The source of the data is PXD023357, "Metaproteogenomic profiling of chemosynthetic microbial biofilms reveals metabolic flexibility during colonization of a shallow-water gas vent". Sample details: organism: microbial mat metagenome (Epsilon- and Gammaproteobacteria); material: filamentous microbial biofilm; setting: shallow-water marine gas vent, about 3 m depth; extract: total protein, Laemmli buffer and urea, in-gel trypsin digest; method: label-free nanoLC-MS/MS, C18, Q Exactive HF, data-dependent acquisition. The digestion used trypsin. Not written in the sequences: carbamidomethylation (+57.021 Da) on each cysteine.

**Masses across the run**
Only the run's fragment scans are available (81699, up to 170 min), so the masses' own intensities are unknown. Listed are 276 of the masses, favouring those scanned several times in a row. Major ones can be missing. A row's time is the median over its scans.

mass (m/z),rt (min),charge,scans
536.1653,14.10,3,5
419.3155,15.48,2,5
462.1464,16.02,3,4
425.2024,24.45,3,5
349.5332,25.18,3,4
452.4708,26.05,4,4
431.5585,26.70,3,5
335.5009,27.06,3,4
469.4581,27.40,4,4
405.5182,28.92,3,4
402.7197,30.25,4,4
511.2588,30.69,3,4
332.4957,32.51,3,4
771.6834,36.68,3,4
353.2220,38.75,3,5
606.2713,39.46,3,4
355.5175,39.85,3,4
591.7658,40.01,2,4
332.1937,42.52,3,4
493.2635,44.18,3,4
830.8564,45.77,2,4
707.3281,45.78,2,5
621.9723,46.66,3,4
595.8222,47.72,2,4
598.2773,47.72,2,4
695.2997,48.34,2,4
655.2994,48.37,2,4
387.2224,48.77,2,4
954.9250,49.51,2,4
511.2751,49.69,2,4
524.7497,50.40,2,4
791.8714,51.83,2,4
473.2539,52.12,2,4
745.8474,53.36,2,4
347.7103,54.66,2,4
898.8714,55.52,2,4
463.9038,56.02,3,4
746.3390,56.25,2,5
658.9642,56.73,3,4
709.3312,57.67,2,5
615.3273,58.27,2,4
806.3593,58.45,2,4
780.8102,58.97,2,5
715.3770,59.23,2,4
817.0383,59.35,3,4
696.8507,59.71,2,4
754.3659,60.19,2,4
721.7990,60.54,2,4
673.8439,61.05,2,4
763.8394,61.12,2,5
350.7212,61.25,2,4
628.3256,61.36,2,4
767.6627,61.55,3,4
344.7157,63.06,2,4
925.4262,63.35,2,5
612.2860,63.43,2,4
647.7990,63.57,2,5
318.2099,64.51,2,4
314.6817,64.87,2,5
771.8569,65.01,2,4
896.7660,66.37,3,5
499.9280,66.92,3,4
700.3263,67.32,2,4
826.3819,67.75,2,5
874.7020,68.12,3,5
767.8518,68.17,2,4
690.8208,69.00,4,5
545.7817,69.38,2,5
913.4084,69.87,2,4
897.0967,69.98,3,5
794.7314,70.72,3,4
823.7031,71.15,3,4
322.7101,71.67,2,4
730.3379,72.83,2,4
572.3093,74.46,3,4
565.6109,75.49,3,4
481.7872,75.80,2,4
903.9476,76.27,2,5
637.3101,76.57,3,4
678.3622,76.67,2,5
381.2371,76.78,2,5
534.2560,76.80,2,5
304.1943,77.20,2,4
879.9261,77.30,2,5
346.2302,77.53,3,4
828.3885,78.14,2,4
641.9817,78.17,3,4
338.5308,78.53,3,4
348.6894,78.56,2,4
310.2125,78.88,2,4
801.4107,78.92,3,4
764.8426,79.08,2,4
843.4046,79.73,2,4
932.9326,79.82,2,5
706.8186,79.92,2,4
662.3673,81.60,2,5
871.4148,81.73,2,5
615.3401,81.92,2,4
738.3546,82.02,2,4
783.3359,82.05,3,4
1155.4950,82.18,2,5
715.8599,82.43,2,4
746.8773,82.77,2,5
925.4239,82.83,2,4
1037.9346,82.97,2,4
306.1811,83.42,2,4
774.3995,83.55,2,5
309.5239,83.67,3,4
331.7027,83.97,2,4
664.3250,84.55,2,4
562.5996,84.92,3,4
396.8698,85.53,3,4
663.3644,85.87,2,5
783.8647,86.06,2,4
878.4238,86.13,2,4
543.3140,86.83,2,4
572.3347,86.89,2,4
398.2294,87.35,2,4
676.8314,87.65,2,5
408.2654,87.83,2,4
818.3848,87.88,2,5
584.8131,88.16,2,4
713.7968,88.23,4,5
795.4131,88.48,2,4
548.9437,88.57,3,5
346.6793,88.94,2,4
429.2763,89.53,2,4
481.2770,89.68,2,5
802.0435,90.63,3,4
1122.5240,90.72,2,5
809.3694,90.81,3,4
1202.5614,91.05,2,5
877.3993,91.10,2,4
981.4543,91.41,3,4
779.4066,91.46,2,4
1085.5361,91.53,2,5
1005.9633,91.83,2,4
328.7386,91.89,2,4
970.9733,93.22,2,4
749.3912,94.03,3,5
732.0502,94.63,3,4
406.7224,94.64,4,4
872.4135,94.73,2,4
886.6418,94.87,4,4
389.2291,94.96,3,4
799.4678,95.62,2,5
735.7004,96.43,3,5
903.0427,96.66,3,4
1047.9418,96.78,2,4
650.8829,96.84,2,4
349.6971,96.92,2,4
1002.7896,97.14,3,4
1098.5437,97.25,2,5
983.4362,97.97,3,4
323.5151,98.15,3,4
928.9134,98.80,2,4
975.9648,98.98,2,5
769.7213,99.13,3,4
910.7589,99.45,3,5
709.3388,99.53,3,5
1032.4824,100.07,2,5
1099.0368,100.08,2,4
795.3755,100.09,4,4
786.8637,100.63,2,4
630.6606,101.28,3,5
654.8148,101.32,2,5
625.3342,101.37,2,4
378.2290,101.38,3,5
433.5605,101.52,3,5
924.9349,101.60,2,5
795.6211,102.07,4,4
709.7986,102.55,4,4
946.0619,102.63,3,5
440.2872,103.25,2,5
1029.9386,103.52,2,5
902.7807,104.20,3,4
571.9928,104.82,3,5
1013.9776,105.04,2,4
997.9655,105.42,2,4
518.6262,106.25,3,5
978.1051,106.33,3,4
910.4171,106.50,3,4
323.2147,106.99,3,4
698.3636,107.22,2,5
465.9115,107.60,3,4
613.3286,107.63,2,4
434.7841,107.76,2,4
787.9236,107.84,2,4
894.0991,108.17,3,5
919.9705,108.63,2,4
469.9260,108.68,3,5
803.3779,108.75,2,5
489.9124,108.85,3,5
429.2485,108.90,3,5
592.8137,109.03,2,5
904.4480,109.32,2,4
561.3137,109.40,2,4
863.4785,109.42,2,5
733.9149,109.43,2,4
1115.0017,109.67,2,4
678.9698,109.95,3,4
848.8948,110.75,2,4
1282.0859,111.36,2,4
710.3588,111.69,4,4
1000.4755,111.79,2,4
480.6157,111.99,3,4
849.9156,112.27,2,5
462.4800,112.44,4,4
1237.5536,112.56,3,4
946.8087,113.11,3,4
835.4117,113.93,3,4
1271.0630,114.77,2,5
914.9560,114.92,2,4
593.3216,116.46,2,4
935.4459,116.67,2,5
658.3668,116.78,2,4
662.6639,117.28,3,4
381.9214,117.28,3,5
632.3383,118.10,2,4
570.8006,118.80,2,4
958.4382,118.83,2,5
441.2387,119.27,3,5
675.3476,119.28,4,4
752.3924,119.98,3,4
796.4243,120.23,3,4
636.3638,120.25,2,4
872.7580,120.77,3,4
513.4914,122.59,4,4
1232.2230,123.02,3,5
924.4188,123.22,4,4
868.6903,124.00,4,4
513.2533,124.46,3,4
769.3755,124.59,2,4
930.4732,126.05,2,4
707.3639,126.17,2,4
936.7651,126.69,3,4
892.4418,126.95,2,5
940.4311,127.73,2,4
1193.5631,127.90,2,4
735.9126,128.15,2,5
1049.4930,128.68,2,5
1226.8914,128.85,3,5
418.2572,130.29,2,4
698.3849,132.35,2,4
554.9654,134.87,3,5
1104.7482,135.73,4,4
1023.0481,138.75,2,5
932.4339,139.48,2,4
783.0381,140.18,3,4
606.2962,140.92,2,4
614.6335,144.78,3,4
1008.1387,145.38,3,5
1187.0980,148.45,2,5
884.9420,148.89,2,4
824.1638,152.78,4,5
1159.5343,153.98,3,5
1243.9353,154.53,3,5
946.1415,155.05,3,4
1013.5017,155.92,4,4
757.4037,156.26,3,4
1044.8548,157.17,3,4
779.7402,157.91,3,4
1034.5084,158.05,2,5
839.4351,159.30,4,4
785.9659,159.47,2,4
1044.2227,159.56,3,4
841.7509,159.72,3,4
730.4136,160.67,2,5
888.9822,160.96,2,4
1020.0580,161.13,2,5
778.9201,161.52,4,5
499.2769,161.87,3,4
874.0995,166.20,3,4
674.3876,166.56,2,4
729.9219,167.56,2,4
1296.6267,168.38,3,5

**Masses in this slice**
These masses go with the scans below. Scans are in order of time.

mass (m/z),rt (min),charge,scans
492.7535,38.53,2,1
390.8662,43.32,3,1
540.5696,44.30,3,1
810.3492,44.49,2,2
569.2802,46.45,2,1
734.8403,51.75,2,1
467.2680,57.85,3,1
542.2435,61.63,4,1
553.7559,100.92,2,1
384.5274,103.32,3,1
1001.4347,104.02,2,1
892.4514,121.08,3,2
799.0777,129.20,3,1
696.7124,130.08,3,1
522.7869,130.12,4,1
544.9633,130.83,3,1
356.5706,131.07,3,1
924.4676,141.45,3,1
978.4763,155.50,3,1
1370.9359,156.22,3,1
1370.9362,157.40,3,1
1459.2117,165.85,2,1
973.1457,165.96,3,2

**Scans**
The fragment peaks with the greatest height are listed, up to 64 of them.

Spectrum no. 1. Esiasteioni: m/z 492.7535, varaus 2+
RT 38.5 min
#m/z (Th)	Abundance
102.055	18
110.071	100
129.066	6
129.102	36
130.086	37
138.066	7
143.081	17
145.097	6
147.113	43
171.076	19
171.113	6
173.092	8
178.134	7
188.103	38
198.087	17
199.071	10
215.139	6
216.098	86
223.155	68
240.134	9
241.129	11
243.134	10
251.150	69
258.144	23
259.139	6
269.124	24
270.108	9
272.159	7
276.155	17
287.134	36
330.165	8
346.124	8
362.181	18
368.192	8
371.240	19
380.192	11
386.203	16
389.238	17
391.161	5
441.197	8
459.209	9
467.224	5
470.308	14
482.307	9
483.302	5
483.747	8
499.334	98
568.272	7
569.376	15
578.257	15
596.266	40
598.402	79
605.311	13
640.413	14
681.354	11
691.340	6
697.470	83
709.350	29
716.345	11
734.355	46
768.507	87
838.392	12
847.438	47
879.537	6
Hits:
1) HLESELEK | 0.99
Interpreted peaks:
147.113,y(1)+
276.155,y(2)+
389.238,y(3)+
605.311,y(5)+
734.355,y(6)+
847.438,y(7)+
251.150,b(2)+
380.192,b(3)+
467.224,b(4)+
596.266,b(5)+
709.350,b(6)+
838.392,b(7)+
129.102,y(1)-H2O+
130.086,y(1)-NH3+
258.144,y(2)-H2O+
716.345,y(6)-H2O+
362.181,b(3)-H2O+
578.257,b(5)-H2O+
691.340,b(6)-H2O+
223.155,a(2)+
568.272,a(5)+
681.354,a(6)+
483.747,p-H2O++
215.139,internal-LE-CO
243.134,internal-LE
330.165,internal-LES
346.124,internal-ESE
459.209,internal-LESE
102.055,imm E
110.071,imm H
Apparently also in the isolation window: NTAVVPVRK (2+), giving b(2)+ 216.098, b(3)+ 287.134, b(4)+ 386.203, y(4)+ 499.334, y(5)+ 598.402, y(6)+ 697.470, y(7)+ 768.507

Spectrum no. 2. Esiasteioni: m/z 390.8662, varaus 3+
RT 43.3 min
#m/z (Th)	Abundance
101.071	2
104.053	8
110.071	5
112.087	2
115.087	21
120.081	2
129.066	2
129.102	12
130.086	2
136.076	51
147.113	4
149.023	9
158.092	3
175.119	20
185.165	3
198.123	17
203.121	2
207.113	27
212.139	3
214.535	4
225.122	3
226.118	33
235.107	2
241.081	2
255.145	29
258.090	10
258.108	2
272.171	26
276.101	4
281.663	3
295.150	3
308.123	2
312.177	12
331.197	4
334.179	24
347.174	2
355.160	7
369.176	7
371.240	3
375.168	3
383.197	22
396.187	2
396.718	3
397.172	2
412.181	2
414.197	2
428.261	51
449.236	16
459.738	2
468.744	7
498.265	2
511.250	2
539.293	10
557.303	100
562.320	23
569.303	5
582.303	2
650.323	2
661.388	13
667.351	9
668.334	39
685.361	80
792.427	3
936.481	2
Hits:
1) AYGSMVIHHR | 0.99
Interpreted peaks:
175.119,y(1)+
312.177,y(2)+
449.236,y(3)+
225.122,y(3)++
562.320,y(4)+
281.663,y(4)++
661.388,y(5)+
331.197,y(5)++
792.427,y(6)+
396.718,y(6)++
936.481,y(8)+
468.744,y(8)++
235.107,b(2)+
158.092,y(1)-NH3+
295.150,y(2)-NH3+
459.738,y(8)-H2O++
207.113,a(2)+
258.090,internal-GSM-H2O
276.101,internal-GSM
308.123,internal-YGS
375.168,internal-GSMV
104.053,imm M
110.071,imm H
112.087,imm R-NH3
136.076,imm Y

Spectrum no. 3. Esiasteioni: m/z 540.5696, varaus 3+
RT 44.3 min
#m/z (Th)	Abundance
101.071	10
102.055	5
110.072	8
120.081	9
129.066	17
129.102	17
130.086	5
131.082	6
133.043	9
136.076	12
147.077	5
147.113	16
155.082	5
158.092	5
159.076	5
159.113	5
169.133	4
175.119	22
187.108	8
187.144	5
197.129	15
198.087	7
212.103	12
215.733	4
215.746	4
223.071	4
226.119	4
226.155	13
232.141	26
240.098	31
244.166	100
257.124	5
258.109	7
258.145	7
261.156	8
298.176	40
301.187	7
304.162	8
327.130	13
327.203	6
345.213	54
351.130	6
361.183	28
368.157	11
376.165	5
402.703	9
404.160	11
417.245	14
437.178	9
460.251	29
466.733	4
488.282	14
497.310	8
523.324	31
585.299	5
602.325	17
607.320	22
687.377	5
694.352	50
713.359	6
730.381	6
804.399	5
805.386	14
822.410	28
Hits:
1) VSGCPNDCQNAIER | 0.90
Interpreted peaks:
175.119,y(1)+
304.162,y(2)+
417.245,y(3)+
488.282,y(4)+
602.325,y(5)+
730.381,y(6)+
187.108,b(2)+
404.160,b(4)+
158.092,y(1)-NH3+
585.299,y(5)-NH3+
713.359,y(6)-NH3+
226.119,b(3)-H2O+
159.113,a(2)+
376.165,a(4)+
101.071,imm Q
102.055,imm E
133.043,imm C(cam)

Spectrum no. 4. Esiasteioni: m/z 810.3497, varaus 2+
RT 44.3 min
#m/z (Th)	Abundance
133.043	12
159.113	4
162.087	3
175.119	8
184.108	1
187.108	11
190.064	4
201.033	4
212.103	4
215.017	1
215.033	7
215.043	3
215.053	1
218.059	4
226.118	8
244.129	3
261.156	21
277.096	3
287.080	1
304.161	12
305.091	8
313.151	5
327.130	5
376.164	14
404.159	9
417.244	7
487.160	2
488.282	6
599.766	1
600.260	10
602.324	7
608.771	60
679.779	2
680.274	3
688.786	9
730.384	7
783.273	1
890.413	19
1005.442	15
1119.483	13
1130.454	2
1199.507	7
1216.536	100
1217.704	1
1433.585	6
Same neutral mass as scan 3, at another charge and at about the same time. Shared peaks include scan 3's b(2)+, b(4)+, y(1)+, y(2)+, y(3)+, y(4)+, y(5)+ and y(6)+.
Hits:
1) VSGCPNDCQNAIER | 0.99
Interpreted peaks:
175.119,y(1)+
304.161,y(2)+
417.244,y(3)+
488.282,y(4)+
602.324,y(5)+
730.384,y(6)+
890.413,y(7)+
1005.442,y(8)+
1119.483,y(9)+
1216.536,y(10)+
608.771,y(10)++
688.786,y(11)++
1433.585,y(12)+
187.108,b(2)+
244.129,b(3)+
404.159,b(4)+
1199.507,y(10)-NH3+
599.766,y(10)-H2O++
600.260,y(10)-NH3++
679.779,y(11)-H2O++
680.274,y(11)-NH3++
226.118,b(3)-H2O+
159.113,a(2)+
376.164,a(4)+
184.108,internal-PN-CO
190.064,internal-GC-CO
212.103,internal-PN
218.059,internal-GC
287.080,internal-SGC-H2O
305.091,internal-SGC
327.130,internal-PND
487.160,internal-CPND
133.043,imm C(cam)

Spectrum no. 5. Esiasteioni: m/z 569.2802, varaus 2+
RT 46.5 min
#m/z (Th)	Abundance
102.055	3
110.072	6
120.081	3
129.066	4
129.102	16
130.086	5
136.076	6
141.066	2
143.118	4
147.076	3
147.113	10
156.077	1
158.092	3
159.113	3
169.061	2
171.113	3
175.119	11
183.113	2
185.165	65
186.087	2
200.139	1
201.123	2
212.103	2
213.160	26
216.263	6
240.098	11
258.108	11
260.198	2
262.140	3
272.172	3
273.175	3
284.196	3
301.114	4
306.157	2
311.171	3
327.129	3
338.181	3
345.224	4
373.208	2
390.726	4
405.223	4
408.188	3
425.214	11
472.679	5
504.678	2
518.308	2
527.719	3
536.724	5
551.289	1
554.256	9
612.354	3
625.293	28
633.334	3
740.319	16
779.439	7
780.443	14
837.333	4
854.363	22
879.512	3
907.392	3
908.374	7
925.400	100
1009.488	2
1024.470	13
Hits:
1) LVANDAESYR | 0.99
Interpreted peaks:
175.119,y(1)+
338.181,y(2)+
425.214,y(3)+
554.256,y(4)+
625.293,y(5)+
740.319,y(6)+
854.363,y(7)+
925.400,y(8)+
1024.470,y(9)+
213.160,b(2)+
284.196,b(3)+
158.092,y(1)-NH3+
408.188,y(3)-NH3+
837.333,y(7)-NH3+
907.392,y(8)-H2O+
908.374,y(8)-NH3+
185.165,a(2)+
143.118,internal-VA-CO
171.113,internal-VA
186.087,internal-AN
301.114,internal-AND
102.055,imm E
136.076,imm Y

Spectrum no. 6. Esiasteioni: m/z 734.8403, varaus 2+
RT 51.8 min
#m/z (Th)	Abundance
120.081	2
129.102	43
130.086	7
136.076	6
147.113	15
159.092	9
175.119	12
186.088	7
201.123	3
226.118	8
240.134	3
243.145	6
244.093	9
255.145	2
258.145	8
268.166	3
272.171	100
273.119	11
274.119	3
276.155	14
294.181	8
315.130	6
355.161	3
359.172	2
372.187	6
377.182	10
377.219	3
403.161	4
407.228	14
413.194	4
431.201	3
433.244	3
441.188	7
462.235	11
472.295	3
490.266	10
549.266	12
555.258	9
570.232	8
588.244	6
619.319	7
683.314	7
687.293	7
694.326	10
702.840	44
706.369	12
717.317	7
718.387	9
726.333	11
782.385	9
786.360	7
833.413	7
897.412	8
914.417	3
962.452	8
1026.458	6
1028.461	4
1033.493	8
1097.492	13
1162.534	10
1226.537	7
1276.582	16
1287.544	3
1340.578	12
Hits:
1) KNEAEDVQNM[+15.9949]FK | 0.99
Interpreted peaks:
147.113,y(1)+
294.181,y(2)+
555.258,y(4)+
683.314,y(5)+
782.385,y(6)+
897.412,y(7)+
1026.458,y(8)+
1097.492,y(9)+
1226.537,y(10)+
1340.578,y(11)+
243.145,b(2)+
372.187,b(3)+
687.293,b(6)+
786.360,b(7)+
914.417,b(8)+
1028.461,b(9)+
129.102,y(1)-H2O+
130.086,y(1)-NH3+
377.219,y(3)-CH4SO+
619.319,y(5)-CH4SO+
718.387,y(6)-CH4SO+
833.413,y(7)-CH4SO+
962.452,y(8)-CH4SO+
1033.493,y(9)-CH4SO+
1162.534,y(10)-CH4SO+
1276.582,y(11)-CH4SO+
226.118,b(2)-NH3+
355.161,b(3)-NH3+
702.840,p-CH4SO++
726.333,p-NH3++
315.130,internal-NEA
120.081,imm F

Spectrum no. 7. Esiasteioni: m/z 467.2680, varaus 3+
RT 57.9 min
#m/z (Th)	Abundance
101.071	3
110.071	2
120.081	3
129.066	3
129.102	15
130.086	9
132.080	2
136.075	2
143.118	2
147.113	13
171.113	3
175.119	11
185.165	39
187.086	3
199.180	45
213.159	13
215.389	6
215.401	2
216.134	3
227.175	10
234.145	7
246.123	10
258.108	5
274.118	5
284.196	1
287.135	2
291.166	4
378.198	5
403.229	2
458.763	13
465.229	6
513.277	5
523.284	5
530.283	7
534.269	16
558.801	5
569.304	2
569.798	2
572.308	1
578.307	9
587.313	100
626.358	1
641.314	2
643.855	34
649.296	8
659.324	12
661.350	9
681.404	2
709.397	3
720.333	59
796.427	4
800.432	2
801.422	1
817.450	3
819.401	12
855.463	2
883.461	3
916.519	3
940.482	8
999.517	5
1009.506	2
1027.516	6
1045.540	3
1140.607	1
Hits:
1) LLGAEVRPVSSGSK | 0.99
Interpreted peaks:
147.113,y(1)+
234.145,y(2)+
291.166,y(3)+
378.198,y(4)+
465.229,y(5)+
661.350,y(7)+
817.450,y(8)+
916.519,y(9)+
458.763,y(9)++
523.284,y(10)++
558.801,y(11)++
587.313,y(12)++
643.855,y(13)++
227.175,b(2)+
284.196,b(3)+
129.102,y(1)-H2O+
130.086,y(1)-NH3+
216.134,y(2)-H2O+
800.432,y(8)-NH3+
578.307,y(12)-H2O++
199.180,a(2)+
101.071,internal-GA-CO
129.066,internal-GA
143.118,internal-LG-CO
171.113,internal-LG
258.108,internal-GAE

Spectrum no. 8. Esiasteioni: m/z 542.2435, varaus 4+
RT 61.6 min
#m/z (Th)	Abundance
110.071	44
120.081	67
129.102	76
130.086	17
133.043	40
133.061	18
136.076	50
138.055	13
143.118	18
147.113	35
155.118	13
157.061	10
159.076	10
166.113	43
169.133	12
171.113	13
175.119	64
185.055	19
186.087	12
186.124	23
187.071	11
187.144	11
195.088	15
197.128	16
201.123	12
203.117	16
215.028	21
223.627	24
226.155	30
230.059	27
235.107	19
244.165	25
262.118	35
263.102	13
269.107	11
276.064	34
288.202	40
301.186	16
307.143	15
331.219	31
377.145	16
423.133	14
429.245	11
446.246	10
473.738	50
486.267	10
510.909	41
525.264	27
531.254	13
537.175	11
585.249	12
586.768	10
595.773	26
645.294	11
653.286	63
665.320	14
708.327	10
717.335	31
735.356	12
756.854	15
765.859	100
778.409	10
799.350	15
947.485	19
Hits:
1) CDFNVPKDEDGNITDDRR | 0.99
Interpreted peaks:
175.119,y(1)+
331.219,y(2)+
166.113,y(2)++
446.246,y(3)+
223.627,y(3)++
473.738,y(8)++
531.254,y(9)++
595.773,y(10)++
653.286,y(11)++
717.335,y(12)++
765.859,y(13)++
510.909,y(13)+++
276.064,b(2)+
423.133,b(3)+
537.175,b(4)+
645.294,y(5)-NH3+
586.768,y(10)-H2O++
708.327,y(12)-H2O++
756.854,y(13)-H2O++
133.043,a(1)+
169.133,internal-VP-CO
197.128,internal-VP
226.155,internal-PK
235.107,internal-DF-CO
262.118,internal-FN
263.102,internal-DF
377.145,internal-DFN
585.249,internal-PKDED
120.081,imm F

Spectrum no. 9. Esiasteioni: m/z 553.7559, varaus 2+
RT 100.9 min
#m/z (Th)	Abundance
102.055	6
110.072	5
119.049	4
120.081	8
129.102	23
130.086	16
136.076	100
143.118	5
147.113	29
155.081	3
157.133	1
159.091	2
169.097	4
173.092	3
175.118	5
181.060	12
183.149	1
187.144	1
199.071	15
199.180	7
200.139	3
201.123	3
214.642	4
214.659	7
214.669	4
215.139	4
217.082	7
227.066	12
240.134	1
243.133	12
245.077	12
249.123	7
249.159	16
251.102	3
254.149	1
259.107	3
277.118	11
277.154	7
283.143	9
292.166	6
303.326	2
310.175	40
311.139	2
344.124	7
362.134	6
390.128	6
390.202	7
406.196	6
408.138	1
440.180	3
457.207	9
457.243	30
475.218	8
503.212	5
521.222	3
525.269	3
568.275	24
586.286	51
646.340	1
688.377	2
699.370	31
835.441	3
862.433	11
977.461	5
Hits:
1) EDYLEFYK | 0.50
2) EDYIEFYK | 0.50
Leucine and isoleucine cannot be told apart here.
Interpreted peaks (first sequence):
147.113,y(1)+
310.175,y(2)+
457.243,y(3)+
586.286,y(4)+
699.370,y(5)+
862.433,y(6)+
977.461,y(7)+
245.077,b(2)+
408.138,b(3)+
521.222,b(4)+
129.102,y(1)-H2O+
130.086,y(1)-NH3+
292.166,y(2)-H2O+
568.275,y(4)-H2O+
227.066,b(2)-H2O+
390.128,b(3)-H2O+
503.212,b(4)-H2O+
102.055,a(1)+
217.082,a(2)+
215.139,internal-LE-CO
243.133,internal-LE
249.123,internal-EF-CO
249.159,internal-YL-CO
259.107,internal-EF-H2O
277.118,internal-EF
277.154,internal-YL
283.143,internal-FY-CO
311.139,internal-FY
390.202,internal-LEF
406.196,internal-YLE
440.180,internal-EFY
120.081,imm F
136.076,imm Y

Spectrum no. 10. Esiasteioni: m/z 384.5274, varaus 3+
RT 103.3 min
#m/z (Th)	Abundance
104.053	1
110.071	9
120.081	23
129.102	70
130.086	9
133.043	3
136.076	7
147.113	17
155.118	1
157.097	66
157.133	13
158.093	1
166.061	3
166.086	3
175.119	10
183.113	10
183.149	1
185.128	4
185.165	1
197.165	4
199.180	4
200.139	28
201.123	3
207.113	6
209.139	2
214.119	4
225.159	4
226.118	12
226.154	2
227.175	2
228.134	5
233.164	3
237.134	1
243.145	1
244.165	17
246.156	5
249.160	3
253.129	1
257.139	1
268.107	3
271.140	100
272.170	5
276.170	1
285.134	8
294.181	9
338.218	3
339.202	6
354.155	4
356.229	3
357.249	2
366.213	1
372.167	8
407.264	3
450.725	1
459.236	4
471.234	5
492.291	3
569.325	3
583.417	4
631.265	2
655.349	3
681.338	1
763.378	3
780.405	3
Hits:
1) SFHVCNLFK | 0.99
Interpreted peaks:
147.113,y(1)+
294.181,y(2)+
407.264,y(3)+
681.338,y(5)+
780.405,y(6)+
459.236,y(7)++
372.167,b(3)+
471.234,b(4)+
631.265,b(5)+
129.102,y(1)-H2O+
130.086,y(1)-NH3+
276.170,y(2)-H2O+
763.378,y(6)-NH3+
450.725,y(7)-NH3++
354.155,b(3)-H2O+
207.113,a(2)+
110.071,imm H
120.081,imm F
133.043,imm C(cam)

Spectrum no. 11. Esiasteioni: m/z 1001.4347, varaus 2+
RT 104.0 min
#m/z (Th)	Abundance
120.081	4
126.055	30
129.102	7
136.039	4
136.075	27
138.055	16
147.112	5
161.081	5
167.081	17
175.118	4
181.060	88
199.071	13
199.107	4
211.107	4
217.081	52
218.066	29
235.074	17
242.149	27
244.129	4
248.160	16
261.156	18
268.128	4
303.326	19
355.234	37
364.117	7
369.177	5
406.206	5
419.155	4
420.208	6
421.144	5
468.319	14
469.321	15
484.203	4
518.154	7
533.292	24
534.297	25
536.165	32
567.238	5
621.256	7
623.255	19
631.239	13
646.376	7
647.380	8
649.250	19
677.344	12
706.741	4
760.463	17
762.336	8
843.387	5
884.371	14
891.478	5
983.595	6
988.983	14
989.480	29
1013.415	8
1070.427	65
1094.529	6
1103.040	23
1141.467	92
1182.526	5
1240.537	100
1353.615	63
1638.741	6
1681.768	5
Hits:
1) M[+15.9949]SEGDIIVAGENFGCGSSR | 0.99
Interpreted peaks:
175.118,y(1)+
406.206,y(4)+
623.255,y(6)+
884.371,y(8)+
1013.415,y(9)+
1070.427,y(10)+
1141.467,y(11)+
1240.537,y(12)+
1353.615,y(13)+
1638.741,y(16)+
235.074,b(2)+
364.117,b(3)+
421.144,b(4)+
536.165,b(5)+
649.250,b(6)+
762.336,b(7)+
989.480,b(10)+
518.154,b(5)-H2O+
631.239,b(6)-H2O+
843.387,b(8)-H2O+
621.256,a(6)+
199.071,internal-SE-H2O
217.081,internal-SE
120.081,imm F

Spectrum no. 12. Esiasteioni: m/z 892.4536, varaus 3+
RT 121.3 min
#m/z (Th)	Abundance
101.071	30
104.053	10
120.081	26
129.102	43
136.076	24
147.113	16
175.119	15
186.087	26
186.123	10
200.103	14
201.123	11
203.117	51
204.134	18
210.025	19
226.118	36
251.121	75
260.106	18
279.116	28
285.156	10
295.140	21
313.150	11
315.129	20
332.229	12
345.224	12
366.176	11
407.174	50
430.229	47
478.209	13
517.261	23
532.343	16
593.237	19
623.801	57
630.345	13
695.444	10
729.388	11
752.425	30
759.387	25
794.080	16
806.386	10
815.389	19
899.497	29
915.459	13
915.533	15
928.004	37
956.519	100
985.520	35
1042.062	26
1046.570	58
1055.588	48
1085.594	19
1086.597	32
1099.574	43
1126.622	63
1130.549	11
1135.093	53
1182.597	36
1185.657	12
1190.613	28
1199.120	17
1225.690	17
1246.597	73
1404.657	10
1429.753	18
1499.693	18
Hits:
1) KITVGPVGYMPQSAPSM[+15.9949]GVELSPEGK | 0.90
Interpreted peaks:
147.113,y(1)+
204.134,y(2)+
430.229,y(4)+
517.261,y(5)+
630.345,y(6)+
759.387,y(7)+
1246.597,y(12)+
623.801,y(12)++
1404.657,y(14)+
815.389,y(16)++
695.444,b(7)+
915.533,b(9)+
1046.570,b(10)+
1429.753,b(14)+
129.102,y(1)-H2O+
186.123,y(2)-H2O+
1182.597,y(12)-CH4SO+
806.386,y(16)-H2O++
295.140,internal-PQS-H2O
313.150,internal-PQS
101.071,imm Q
104.053,imm M
136.076,imm Y

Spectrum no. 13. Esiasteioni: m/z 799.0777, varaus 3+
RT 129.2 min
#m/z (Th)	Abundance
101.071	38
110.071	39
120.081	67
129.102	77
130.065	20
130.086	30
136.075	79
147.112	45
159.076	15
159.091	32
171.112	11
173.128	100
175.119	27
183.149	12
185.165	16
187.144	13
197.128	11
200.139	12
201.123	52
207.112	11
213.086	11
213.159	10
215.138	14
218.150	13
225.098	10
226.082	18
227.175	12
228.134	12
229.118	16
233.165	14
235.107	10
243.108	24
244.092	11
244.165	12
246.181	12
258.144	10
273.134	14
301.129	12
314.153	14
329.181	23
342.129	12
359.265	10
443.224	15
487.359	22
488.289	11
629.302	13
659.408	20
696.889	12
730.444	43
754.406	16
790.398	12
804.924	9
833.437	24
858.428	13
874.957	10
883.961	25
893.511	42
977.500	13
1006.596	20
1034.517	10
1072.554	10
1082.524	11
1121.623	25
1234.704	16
Hits:
1) SIQNWTGTN[+0.9840]GTLDIYAGDKLVK | 0.98
Interpreted peaks:
147.112,y(1)+
246.181,y(2)+
359.265,y(3)+
487.359,y(4)+
659.408,y(6)+
730.444,y(7)+
893.511,y(8)+
1006.596,y(9)+
1121.623,y(10)+
1234.704,y(11)+
696.889,y(13)++
754.406,y(14)++
804.924,y(15)++
833.437,y(16)++
883.961,y(17)++
201.123,b(2)+
329.181,b(3)+
443.224,b(4)+
629.302,b(5)+
129.102,y(1)-H2O+
130.086,y(1)-NH3+
874.957,y(17)-H2O++
173.128,a(2)+
159.076,internal-TG
185.165,internal-LV-CO
187.144,internal-TL-CO
197.128,internal-TL-H2O
207.112,internal-YA-CO
213.159,internal-LV
215.138,internal-TL
229.118,internal-LD
235.107,internal-YA
243.108,internal-QN
244.092,internal-AGD
273.134,internal-NW-CO
301.129,internal-NW
101.071,imm Q
136.075,imm Y
159.091,imm W

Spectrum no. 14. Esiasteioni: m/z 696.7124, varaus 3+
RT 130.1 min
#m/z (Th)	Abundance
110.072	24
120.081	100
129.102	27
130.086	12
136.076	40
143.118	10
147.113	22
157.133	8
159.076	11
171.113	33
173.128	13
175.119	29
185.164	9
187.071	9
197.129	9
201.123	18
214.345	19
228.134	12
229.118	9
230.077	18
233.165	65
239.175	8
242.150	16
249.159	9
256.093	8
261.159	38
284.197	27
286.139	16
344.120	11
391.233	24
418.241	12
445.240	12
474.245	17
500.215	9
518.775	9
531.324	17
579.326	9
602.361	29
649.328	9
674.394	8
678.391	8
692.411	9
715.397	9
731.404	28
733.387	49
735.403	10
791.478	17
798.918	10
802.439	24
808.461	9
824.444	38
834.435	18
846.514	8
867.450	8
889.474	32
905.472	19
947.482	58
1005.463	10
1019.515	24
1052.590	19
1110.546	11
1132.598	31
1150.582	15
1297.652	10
Hits:
1) IGAIHSIVFGGFSAEALKDR | 0.99
Interpreted peaks:
175.119,y(1)+
418.241,y(3)+
531.324,y(4)+
602.361,y(5)+
731.404,y(6)+
802.439,y(7)+
889.474,y(8)+
445.240,y(8)++
518.775,y(9)++
1150.582,y(11)+
1297.652,y(12)+
649.328,y(12)++
798.918,y(15)++
867.450,y(16)++
171.113,b(2)+
242.150,b(3)+
579.326,b(6)+
692.411,b(7)+
791.478,b(8)+
1052.590,b(11)+
1019.515,y(9)-NH3+
674.394,b(7)-H2O+
143.118,a(2)+
159.076,internal-SA
173.128,internal-SI-CO
201.123,internal-SI
110.072,imm H
120.081,imm F

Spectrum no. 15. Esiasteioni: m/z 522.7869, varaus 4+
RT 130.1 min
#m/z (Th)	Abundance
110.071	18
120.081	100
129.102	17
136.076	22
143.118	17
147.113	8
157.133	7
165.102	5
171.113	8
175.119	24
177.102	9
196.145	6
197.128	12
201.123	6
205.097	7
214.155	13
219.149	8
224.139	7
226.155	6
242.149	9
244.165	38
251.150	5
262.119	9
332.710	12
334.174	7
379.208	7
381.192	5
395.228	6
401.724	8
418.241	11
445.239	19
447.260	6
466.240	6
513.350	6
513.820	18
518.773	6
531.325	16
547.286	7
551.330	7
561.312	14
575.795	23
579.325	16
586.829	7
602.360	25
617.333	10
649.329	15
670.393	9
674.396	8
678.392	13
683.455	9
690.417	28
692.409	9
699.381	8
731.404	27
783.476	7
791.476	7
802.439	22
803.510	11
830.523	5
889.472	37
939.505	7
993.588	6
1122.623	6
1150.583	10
Same neutral mass as scan 14, in a different charge state and at about the same time. Recurring here: that scan's y(5)+, y(6)+, y(7)+, y(8)+, y(8)++, y(9)++, y(11)+ and y(12)++.
Hits:
1) IGAIHSIVFGGFSAEALKDR | 0.99
Interpreted peaks:
175.119,y(1)+
418.241,y(3)+
531.325,y(4)+
602.360,y(5)+
731.404,y(6)+
802.439,y(7)+
401.724,y(7)++
889.472,y(8)+
445.239,y(8)++
518.773,y(9)++
547.286,y(10)++
1150.583,y(11)+
575.795,y(11)++
649.329,y(12)++
466.240,y(13)+++
171.113,b(2)+
242.149,b(3)+
579.325,b(6)+
692.409,b(7)+
791.476,b(8)+
224.139,b(3)-H2O+
561.312,b(6)-H2O+
674.396,b(7)-H2O+
143.118,a(2)+
214.155,a(3)+
551.330,a(6)+
177.102,internal-FG-CO
201.123,internal-SI
205.097,internal-FG
251.150,internal-IH
262.119,internal-FGG
379.208,internal-GAIH
447.260,internal-SIVF
110.071,imm H
120.081,imm F
Apparently also in the isolation window: AVFQEYFGIKPLR (3+), giving y(4)+ 513.350, y(6)+ 683.455, y(7)+ 830.523, y(8)+ 993.588, y(9)+ 1122.623

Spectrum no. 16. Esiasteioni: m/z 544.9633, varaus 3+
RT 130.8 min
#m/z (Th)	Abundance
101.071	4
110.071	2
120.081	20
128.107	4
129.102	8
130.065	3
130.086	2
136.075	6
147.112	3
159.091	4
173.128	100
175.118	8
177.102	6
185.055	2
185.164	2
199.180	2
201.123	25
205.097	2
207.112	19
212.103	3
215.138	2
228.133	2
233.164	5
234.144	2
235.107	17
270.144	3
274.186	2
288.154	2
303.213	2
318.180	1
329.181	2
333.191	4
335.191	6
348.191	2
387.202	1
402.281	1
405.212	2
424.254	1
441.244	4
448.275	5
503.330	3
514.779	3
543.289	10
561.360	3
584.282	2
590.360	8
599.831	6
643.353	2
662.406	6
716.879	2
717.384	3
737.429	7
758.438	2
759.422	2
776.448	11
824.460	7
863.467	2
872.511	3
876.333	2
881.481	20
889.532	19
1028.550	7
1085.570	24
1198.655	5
Hits:
1) TVSFIGFGSFSTVKR | 0.99
Interpreted peaks:
175.118,y(1)+
303.213,y(2)+
402.281,y(3)+
503.330,y(4)+
590.360,y(5)+
737.429,y(6)+
824.460,y(7)+
881.481,y(8)+
441.244,y(8)++
1028.550,y(9)+
514.779,y(9)++
1085.570,y(10)+
543.289,y(10)++
1198.655,y(11)+
599.831,y(11)++
716.879,y(13)++
201.123,b(2)+
288.154,b(3)+
863.467,y(8)-H2O+
270.144,b(3)-H2O+
173.128,a(2)+
177.102,internal-GF-CO
205.097,internal-GF
207.112,internal-SF-CO
235.107,internal-SF
318.180,internal-FIG
348.191,internal-SFI
405.212,internal-SFIG
120.081,imm F

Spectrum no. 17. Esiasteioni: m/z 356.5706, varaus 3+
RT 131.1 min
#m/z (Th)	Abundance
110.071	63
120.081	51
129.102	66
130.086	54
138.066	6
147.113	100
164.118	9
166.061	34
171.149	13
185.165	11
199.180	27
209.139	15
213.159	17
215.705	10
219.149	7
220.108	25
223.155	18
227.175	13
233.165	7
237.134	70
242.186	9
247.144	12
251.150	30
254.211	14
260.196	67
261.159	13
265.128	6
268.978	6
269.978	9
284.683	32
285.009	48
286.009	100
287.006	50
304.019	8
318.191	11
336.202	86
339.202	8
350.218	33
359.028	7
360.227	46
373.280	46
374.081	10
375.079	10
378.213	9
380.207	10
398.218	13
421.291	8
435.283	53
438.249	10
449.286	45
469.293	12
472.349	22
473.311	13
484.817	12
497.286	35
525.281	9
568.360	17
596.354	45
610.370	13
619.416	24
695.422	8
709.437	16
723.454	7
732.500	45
Hits:
1) VVHLFVLLK | 0.99
Interpreted peaks:
147.113,y(1)+
260.196,y(2)+
373.280,y(3)+
472.349,y(4)+
619.416,y(5)+
732.500,y(6)+
435.283,y(7)++
484.817,y(8)++
336.202,b(3)+
449.286,b(4)+
596.354,b(5)+
695.422,b(6)+
129.102,y(1)-H2O+
130.086,y(1)-NH3+
242.186,y(2)-H2O+
318.191,b(3)-H2O+
171.149,a(2)+
421.291,a(4)+
568.360,a(5)+
185.165,internal-VL-CO
199.180,internal-LL-CO
209.139,internal-VH-CO
213.159,internal-VL
219.149,internal-FV-CO
223.155,internal-HL-CO
227.175,internal-LL
233.165,internal-LF-CO
237.134,internal-VH
247.144,internal-FV
251.150,internal-HL
261.159,internal-LF
350.218,internal-VHL
360.227,internal-LFV
398.218,internal-HLF
473.311,internal-LFVL
497.286,internal-VHLF
110.071,imm H
120.081,imm F

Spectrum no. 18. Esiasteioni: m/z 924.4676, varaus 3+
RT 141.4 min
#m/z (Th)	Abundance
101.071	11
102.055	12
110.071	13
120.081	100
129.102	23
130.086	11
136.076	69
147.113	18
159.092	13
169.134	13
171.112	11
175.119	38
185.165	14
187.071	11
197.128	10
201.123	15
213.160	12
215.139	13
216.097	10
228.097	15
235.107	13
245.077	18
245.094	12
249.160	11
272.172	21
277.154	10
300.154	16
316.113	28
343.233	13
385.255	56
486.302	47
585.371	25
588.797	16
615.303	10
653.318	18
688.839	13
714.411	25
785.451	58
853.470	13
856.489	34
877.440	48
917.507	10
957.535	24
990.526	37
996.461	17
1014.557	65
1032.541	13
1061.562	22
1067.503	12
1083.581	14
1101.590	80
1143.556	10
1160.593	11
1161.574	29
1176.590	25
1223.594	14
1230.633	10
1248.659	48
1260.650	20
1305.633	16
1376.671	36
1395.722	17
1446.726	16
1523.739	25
Hits:
1) ITRDEVYIADEAFFSGTAAEVTPIR | 0.99
Interpreted peaks:
175.119,y(1)+
385.255,y(3)+
486.302,y(4)+
585.371,y(5)+
714.411,y(6)+
785.451,y(7)+
856.489,y(8)+
957.535,y(9)+
1014.557,y(10)+
1101.590,y(11)+
1248.659,y(12)+
1395.722,y(13)+
215.139,b(2)+
615.303,b(5)+
877.440,b(7)+
990.526,b(8)+
1061.562,b(9)+
1176.590,b(10)+
588.797,b(10)++
1305.633,b(11)+
653.318,b(11)++
1376.671,b(12)+
688.839,b(12)++
1523.739,b(13)+
1143.556,b(21)++
1083.581,y(11)-H2O+
197.128,b(2)-H2O+
187.071,internal-AD
201.123,internal-VT
235.107,internal-FS
245.077,internal-DE
249.160,internal-YI-CO
277.154,internal-YI
300.154,internal-IAD
316.113,internal-ADE
102.055,imm E
120.081,imm F
136.076,imm Y

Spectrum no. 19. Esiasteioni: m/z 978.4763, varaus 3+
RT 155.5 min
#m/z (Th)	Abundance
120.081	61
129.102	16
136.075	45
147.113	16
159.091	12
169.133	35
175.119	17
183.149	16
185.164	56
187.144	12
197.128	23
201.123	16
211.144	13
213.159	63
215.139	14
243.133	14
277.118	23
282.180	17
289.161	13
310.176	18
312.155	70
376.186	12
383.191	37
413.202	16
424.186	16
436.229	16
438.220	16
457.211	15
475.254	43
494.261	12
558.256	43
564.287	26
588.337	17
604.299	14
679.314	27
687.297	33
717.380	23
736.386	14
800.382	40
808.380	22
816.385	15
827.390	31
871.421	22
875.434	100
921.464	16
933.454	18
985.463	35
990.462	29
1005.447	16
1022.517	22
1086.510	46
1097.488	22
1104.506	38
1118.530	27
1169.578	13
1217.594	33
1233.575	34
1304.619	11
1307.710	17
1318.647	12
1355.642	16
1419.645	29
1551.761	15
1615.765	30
Hits:
1) IVFDIETDGQVTPVDAFTNALETM[+15.9949]YK | 0.99
Interpreted peaks:
147.113,y(1)+
310.176,y(2)+
457.211,y(3)+
558.256,y(4)+
687.297,y(5)+
800.382,y(6)+
871.421,y(7)+
985.463,y(8)+
1086.510,y(9)+
1233.575,y(10)+
1304.619,y(11)+
1419.645,y(12)+
1615.765,y(14)+
808.380,y(14)++
213.159,b(2)+
475.254,b(4)+
588.337,b(5)+
717.380,b(6)+
933.454,b(8)+
1118.530,b(10)+
1217.594,b(11)+
1318.647,b(12)+
129.102,y(1)-H2O+
494.261,y(4)-CH4SO+
736.386,y(6)-CH4SO+
921.464,y(8)-CH4SO+
1022.517,y(9)-CH4SO+
1169.578,y(10)-CH4SO+
1355.642,y(12)-CH4SO+
1551.761,y(14)-CH4SO+
185.164,a(2)+
169.133,internal-PV-CO
197.128,internal-PV
201.123,internal-VT
215.139,internal-IE-CO
243.133,internal-IE
312.155,internal-PVD
376.186,internal-FDI
383.191,internal-PVDA
413.202,internal-TPVD
120.081,imm F
136.075,imm Y

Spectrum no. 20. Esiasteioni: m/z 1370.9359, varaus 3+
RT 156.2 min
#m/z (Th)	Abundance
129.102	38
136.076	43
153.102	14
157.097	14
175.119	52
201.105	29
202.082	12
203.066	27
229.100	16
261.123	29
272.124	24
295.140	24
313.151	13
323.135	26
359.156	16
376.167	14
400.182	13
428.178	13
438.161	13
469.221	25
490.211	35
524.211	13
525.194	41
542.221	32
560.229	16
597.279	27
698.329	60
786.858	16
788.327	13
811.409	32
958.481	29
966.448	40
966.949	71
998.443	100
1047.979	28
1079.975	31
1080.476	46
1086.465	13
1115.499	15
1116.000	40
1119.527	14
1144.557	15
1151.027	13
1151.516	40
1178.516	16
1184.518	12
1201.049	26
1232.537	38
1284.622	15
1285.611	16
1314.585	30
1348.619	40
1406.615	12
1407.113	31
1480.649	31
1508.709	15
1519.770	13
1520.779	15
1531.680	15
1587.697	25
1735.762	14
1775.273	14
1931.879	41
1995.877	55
Hits:
1) GVDSSNPMFNTFANYYAAYPYYSHGM[+15.9949]WFITQMYR as its M+2 isotope | 0.99
Interpreted peaks:
175.119,y(1)+
469.221,y(3)+
597.279,y(4)+
698.329,y(5)+
811.409,y(6)+
958.481,y(7)+
1144.557,y(8)+
1348.619,y(10)+
786.858,y(12)++
1735.762,y(13)+
1995.877,y(15)+
998.443,y(15)++
1079.975,y(16)++
1115.499,y(17)++
1151.027,y(18)++
1232.537,y(19)++
1406.615,y(22)++
1587.697,y(25)++
1775.273,y(28)++
157.097,b(2)+
272.124,b(3)+
359.156,b(4)+
560.229,b(6)+
788.327,b(8)+
1284.622,y(10)-CH4SO+
1508.709,y(12)-CH4SO+
1931.879,y(15)-CH4SO+
966.448,y(15)-CH4SO++
1047.979,y(16)-CH4SO++
428.178,b(5)-H2O+
542.221,b(6)-H2O+
129.102,a(2)+
201.105,internal-PM-CO
202.082,internal-SN
203.066,internal-DS
229.100,internal-PM
261.123,internal-YP
376.167,internal-PMF
490.211,internal-NPMF
136.076,imm Y
966.949,y(15)-CH4SO++ isotope
1080.476,y(16)++ isotope
1116.000,y(17)++ isotope
1407.113,y(22)++ isotope

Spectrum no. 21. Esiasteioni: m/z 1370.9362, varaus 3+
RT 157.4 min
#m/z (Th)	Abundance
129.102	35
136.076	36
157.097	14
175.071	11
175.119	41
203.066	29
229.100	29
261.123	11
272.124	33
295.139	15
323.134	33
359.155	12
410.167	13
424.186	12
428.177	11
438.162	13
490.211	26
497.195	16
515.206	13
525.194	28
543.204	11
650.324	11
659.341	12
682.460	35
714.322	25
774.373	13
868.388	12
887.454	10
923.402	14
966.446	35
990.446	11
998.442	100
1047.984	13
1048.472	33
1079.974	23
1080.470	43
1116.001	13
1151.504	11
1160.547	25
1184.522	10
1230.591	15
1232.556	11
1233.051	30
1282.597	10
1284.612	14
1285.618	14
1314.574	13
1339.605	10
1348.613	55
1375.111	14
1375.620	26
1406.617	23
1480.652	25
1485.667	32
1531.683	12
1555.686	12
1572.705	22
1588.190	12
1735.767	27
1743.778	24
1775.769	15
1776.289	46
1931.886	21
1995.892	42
Hits:
1) GVDSSNPMFN[+0.9840]TFANYYAAYPYYSHGMWFITQM[+15.9949]YR as its M+1 isotope | 0.50
2) GVDSSNPMFNTFANYYAAYPYYSHGMWFITQM[+15.9949]YR as its M+2 isotope | 0.20
3) GVDSSNPMFNTFAN[+0.9840]YYAAYPYYSHGMWFITQM[+15.9949]YR as its M+1 isotope | 0.20
Deamidation and a 13C precursor both add about 1 Da.
Interpreted peaks (first sequence):
175.119,y(1)+
714.322,y(5)+
1160.547,y(8)+
1348.613,y(10)+
1485.667,y(11)+
1572.705,y(12)+
1735.767,y(13)+
868.388,y(13)++
1995.892,y(15)+
998.442,y(15)++
1079.974,y(16)++
1232.556,y(19)++
1406.617,y(22)++
1588.190,y(25)++
1775.769,y(28)++
157.097,b(2)+
272.124,b(3)+
359.155,b(4)+
650.324,y(5)-CH4SO+
1284.612,y(10)-CH4SO+
1555.686,y(12)-NH3+
1931.886,y(15)-CH4SO+
966.446,y(15)-CH4SO++
1047.984,y(16)-CH4SO++
1743.778,y(28)-CH4SO++
428.177,b(5)-H2O+
543.204,b(6)-NH3+
129.102,a(2)+
175.071,internal-SS
203.066,internal-DS
229.100,internal-PM
261.123,internal-YP
424.186,internal-YPY
490.211,internal-NPMF
136.076,imm Y
1080.470,y(16)++ isotope
1233.051,y(19)++ isotope
1285.618,y(10)-CH4SO+ isotope

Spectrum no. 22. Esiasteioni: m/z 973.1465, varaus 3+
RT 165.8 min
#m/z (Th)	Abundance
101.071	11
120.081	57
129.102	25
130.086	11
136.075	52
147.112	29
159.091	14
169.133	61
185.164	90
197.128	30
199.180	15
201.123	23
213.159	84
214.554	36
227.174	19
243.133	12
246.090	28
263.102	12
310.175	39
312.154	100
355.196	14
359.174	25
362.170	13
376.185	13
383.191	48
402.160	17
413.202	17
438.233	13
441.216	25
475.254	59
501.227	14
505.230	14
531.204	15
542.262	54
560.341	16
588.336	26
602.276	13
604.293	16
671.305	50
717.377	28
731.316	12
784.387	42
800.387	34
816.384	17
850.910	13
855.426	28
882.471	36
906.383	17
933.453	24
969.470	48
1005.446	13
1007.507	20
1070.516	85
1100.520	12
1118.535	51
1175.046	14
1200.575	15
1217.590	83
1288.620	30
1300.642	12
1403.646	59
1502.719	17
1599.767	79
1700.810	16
Relative to scan 19, this peptide measures about 15.99 Da lighter. The peaks in common include scan 19's b(4)+, b(5)+, b(6)+, b(8)+, b(10)+, b(11)+, y(1)+ and y(2)+. Shifted by that mass: that scan's y(3)+ to 441.216, y(4)+ to 542.262, y(5)+ to 671.305, y(6)+ to 784.387, y(7)+ to 855.426.
Hits:
1) IVFDIETDGQVTPVDAFTNALETMYK | 0.99
Interpreted peaks:
147.112,y(1)+
310.175,y(2)+
441.216,y(3)+
542.262,y(4)+
671.305,y(5)+
784.387,y(6)+
855.426,y(7)+
969.470,y(8)+
1070.516,y(9)+
1288.620,y(11)+
1403.646,y(12)+
1502.719,y(13)+
1599.767,y(14)+
800.387,y(14)++
850.910,y(15)++
213.159,b(2)+
475.254,b(4)+
588.336,b(5)+
717.377,b(6)+
933.453,b(8)+
1118.535,b(10)+
1217.590,b(11)+
129.102,y(1)-H2O+
130.086,y(1)-NH3+
1100.520,b(10)-H2O+
1200.575,b(11)-NH3+
1300.642,b(12)-H2O+
185.164,a(2)+
560.341,a(5)+
169.133,internal-PV-CO
197.128,internal-PV
201.123,internal-VT
243.133,internal-IE
263.102,internal-FD
312.154,internal-PVD
362.170,internal-VFD
376.185,internal-FDI
383.191,internal-PVDA
402.160,internal-TDGQ
413.202,internal-TPVD
505.230,internal-FDIE
101.071,imm Q
120.081,imm F
136.075,imm Y

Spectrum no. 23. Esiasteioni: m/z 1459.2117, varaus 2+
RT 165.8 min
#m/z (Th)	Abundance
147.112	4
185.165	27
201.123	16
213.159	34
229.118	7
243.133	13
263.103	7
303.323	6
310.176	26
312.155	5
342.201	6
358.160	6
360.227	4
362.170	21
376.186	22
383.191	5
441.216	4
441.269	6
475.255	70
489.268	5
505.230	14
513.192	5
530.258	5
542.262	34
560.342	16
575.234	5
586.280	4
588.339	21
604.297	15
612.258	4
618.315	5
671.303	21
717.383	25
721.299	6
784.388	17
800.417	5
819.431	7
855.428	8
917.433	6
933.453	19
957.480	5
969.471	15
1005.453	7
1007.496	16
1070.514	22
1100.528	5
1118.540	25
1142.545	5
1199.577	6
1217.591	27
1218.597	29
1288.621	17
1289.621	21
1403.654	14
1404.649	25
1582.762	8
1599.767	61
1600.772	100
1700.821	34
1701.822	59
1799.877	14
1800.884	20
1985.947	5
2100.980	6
The same neutral mass as scan 22, in a different charge state and at about the same time. The peaks in common include that scan's y(5)+, y(6)+, y(7)+, y(8)+, y(9)+, y(11)+, y(12)+ and y(14)+.
Hits:
1) IVFDIETDGQVTPVDAFTNALETMYK | 0.99
Interpreted peaks:
147.112,y(1)+
310.176,y(2)+
441.216,y(3)+
542.262,y(4)+
671.303,y(5)+
784.388,y(6)+
855.428,y(7)+
969.471,y(8)+
1070.514,y(9)+
1288.621,y(11)+
1403.654,y(12)+
1599.767,y(14)+
1799.877,y(16)+
213.159,b(2)+
360.227,b(3)+
475.255,b(4)+
588.339,b(5)+
717.383,b(6)+
933.453,b(8)+
1118.540,b(10)+
1217.591,b(11)+
1700.821,b(16)+
800.417,b(7)-H2O+
1100.528,b(10)-H2O+
185.165,a(2)+
560.342,a(5)+
201.123,internal-VT
229.118,internal-DI
243.133,internal-IE
263.103,internal-FD
312.155,internal-PVD
358.160,internal-DIE
362.170,internal-VFD
376.186,internal-FDI
383.191,internal-PVDA
505.230,internal-FDIE
530.258,internal-PVDAF
1218.597,b(11)+ isotope
1289.621,y(11)+ isotope
1600.772,y(14)+ isotope
1701.822,b(16)+ isotope
1800.884,y(16)+ isotope

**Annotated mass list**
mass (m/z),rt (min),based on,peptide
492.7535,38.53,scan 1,HLESELEK
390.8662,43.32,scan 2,AYGSMVIHHR
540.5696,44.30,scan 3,VSGCPNDCQNAIER
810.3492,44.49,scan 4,VSGCPNDCQNAIER
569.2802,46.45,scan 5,LVANDAESYR
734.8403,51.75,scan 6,KNEAEDVQNM[+15.9949]FK
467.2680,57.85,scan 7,LLGAEVRPVSSGSK
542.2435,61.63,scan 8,CDFNVPKDEDGNITDDRR
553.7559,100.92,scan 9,EDYLEFYK (I or L uncertain)
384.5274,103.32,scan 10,SFHVCNLFK
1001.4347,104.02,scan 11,M[+15.9949]SEGDIIVAGENFGCGSSR
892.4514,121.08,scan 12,KITVGPVGYMPQSAPSM[+15.9949]GVELSPEGK
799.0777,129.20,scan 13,SIQNWTGTN[+0.9840]GTLDIYAGDKLVK
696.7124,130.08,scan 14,IGAIHSIVFGGFSAEALKDR
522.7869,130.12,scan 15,IGAIHSIVFGGFSAEALKDR
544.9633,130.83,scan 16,TVSFIGFGSFSTVKR
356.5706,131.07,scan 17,VVHLFVLLK
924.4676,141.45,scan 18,ITRDEVYIADEAFFSGTAAEVTPIR
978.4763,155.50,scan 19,IVFDIETDGQVTPVDAFTNALETM[+15.9949]YK
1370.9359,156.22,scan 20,GVDSSNPMFNTFANYYAAYPYYSHGM[+15.9949]WFITQMYR as its M+2 isotope
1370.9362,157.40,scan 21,GVDSSNPMFN[+0.9840]TFANYYAAYPYYSHGMWFITQM[+15.9949]YR as its M+1 isotope (uncertain)
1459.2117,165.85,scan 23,IVFDIETDGQVTPVDAFTNALETMYK
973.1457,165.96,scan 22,IVFDIETDGQVTPVDAFTNALETMYK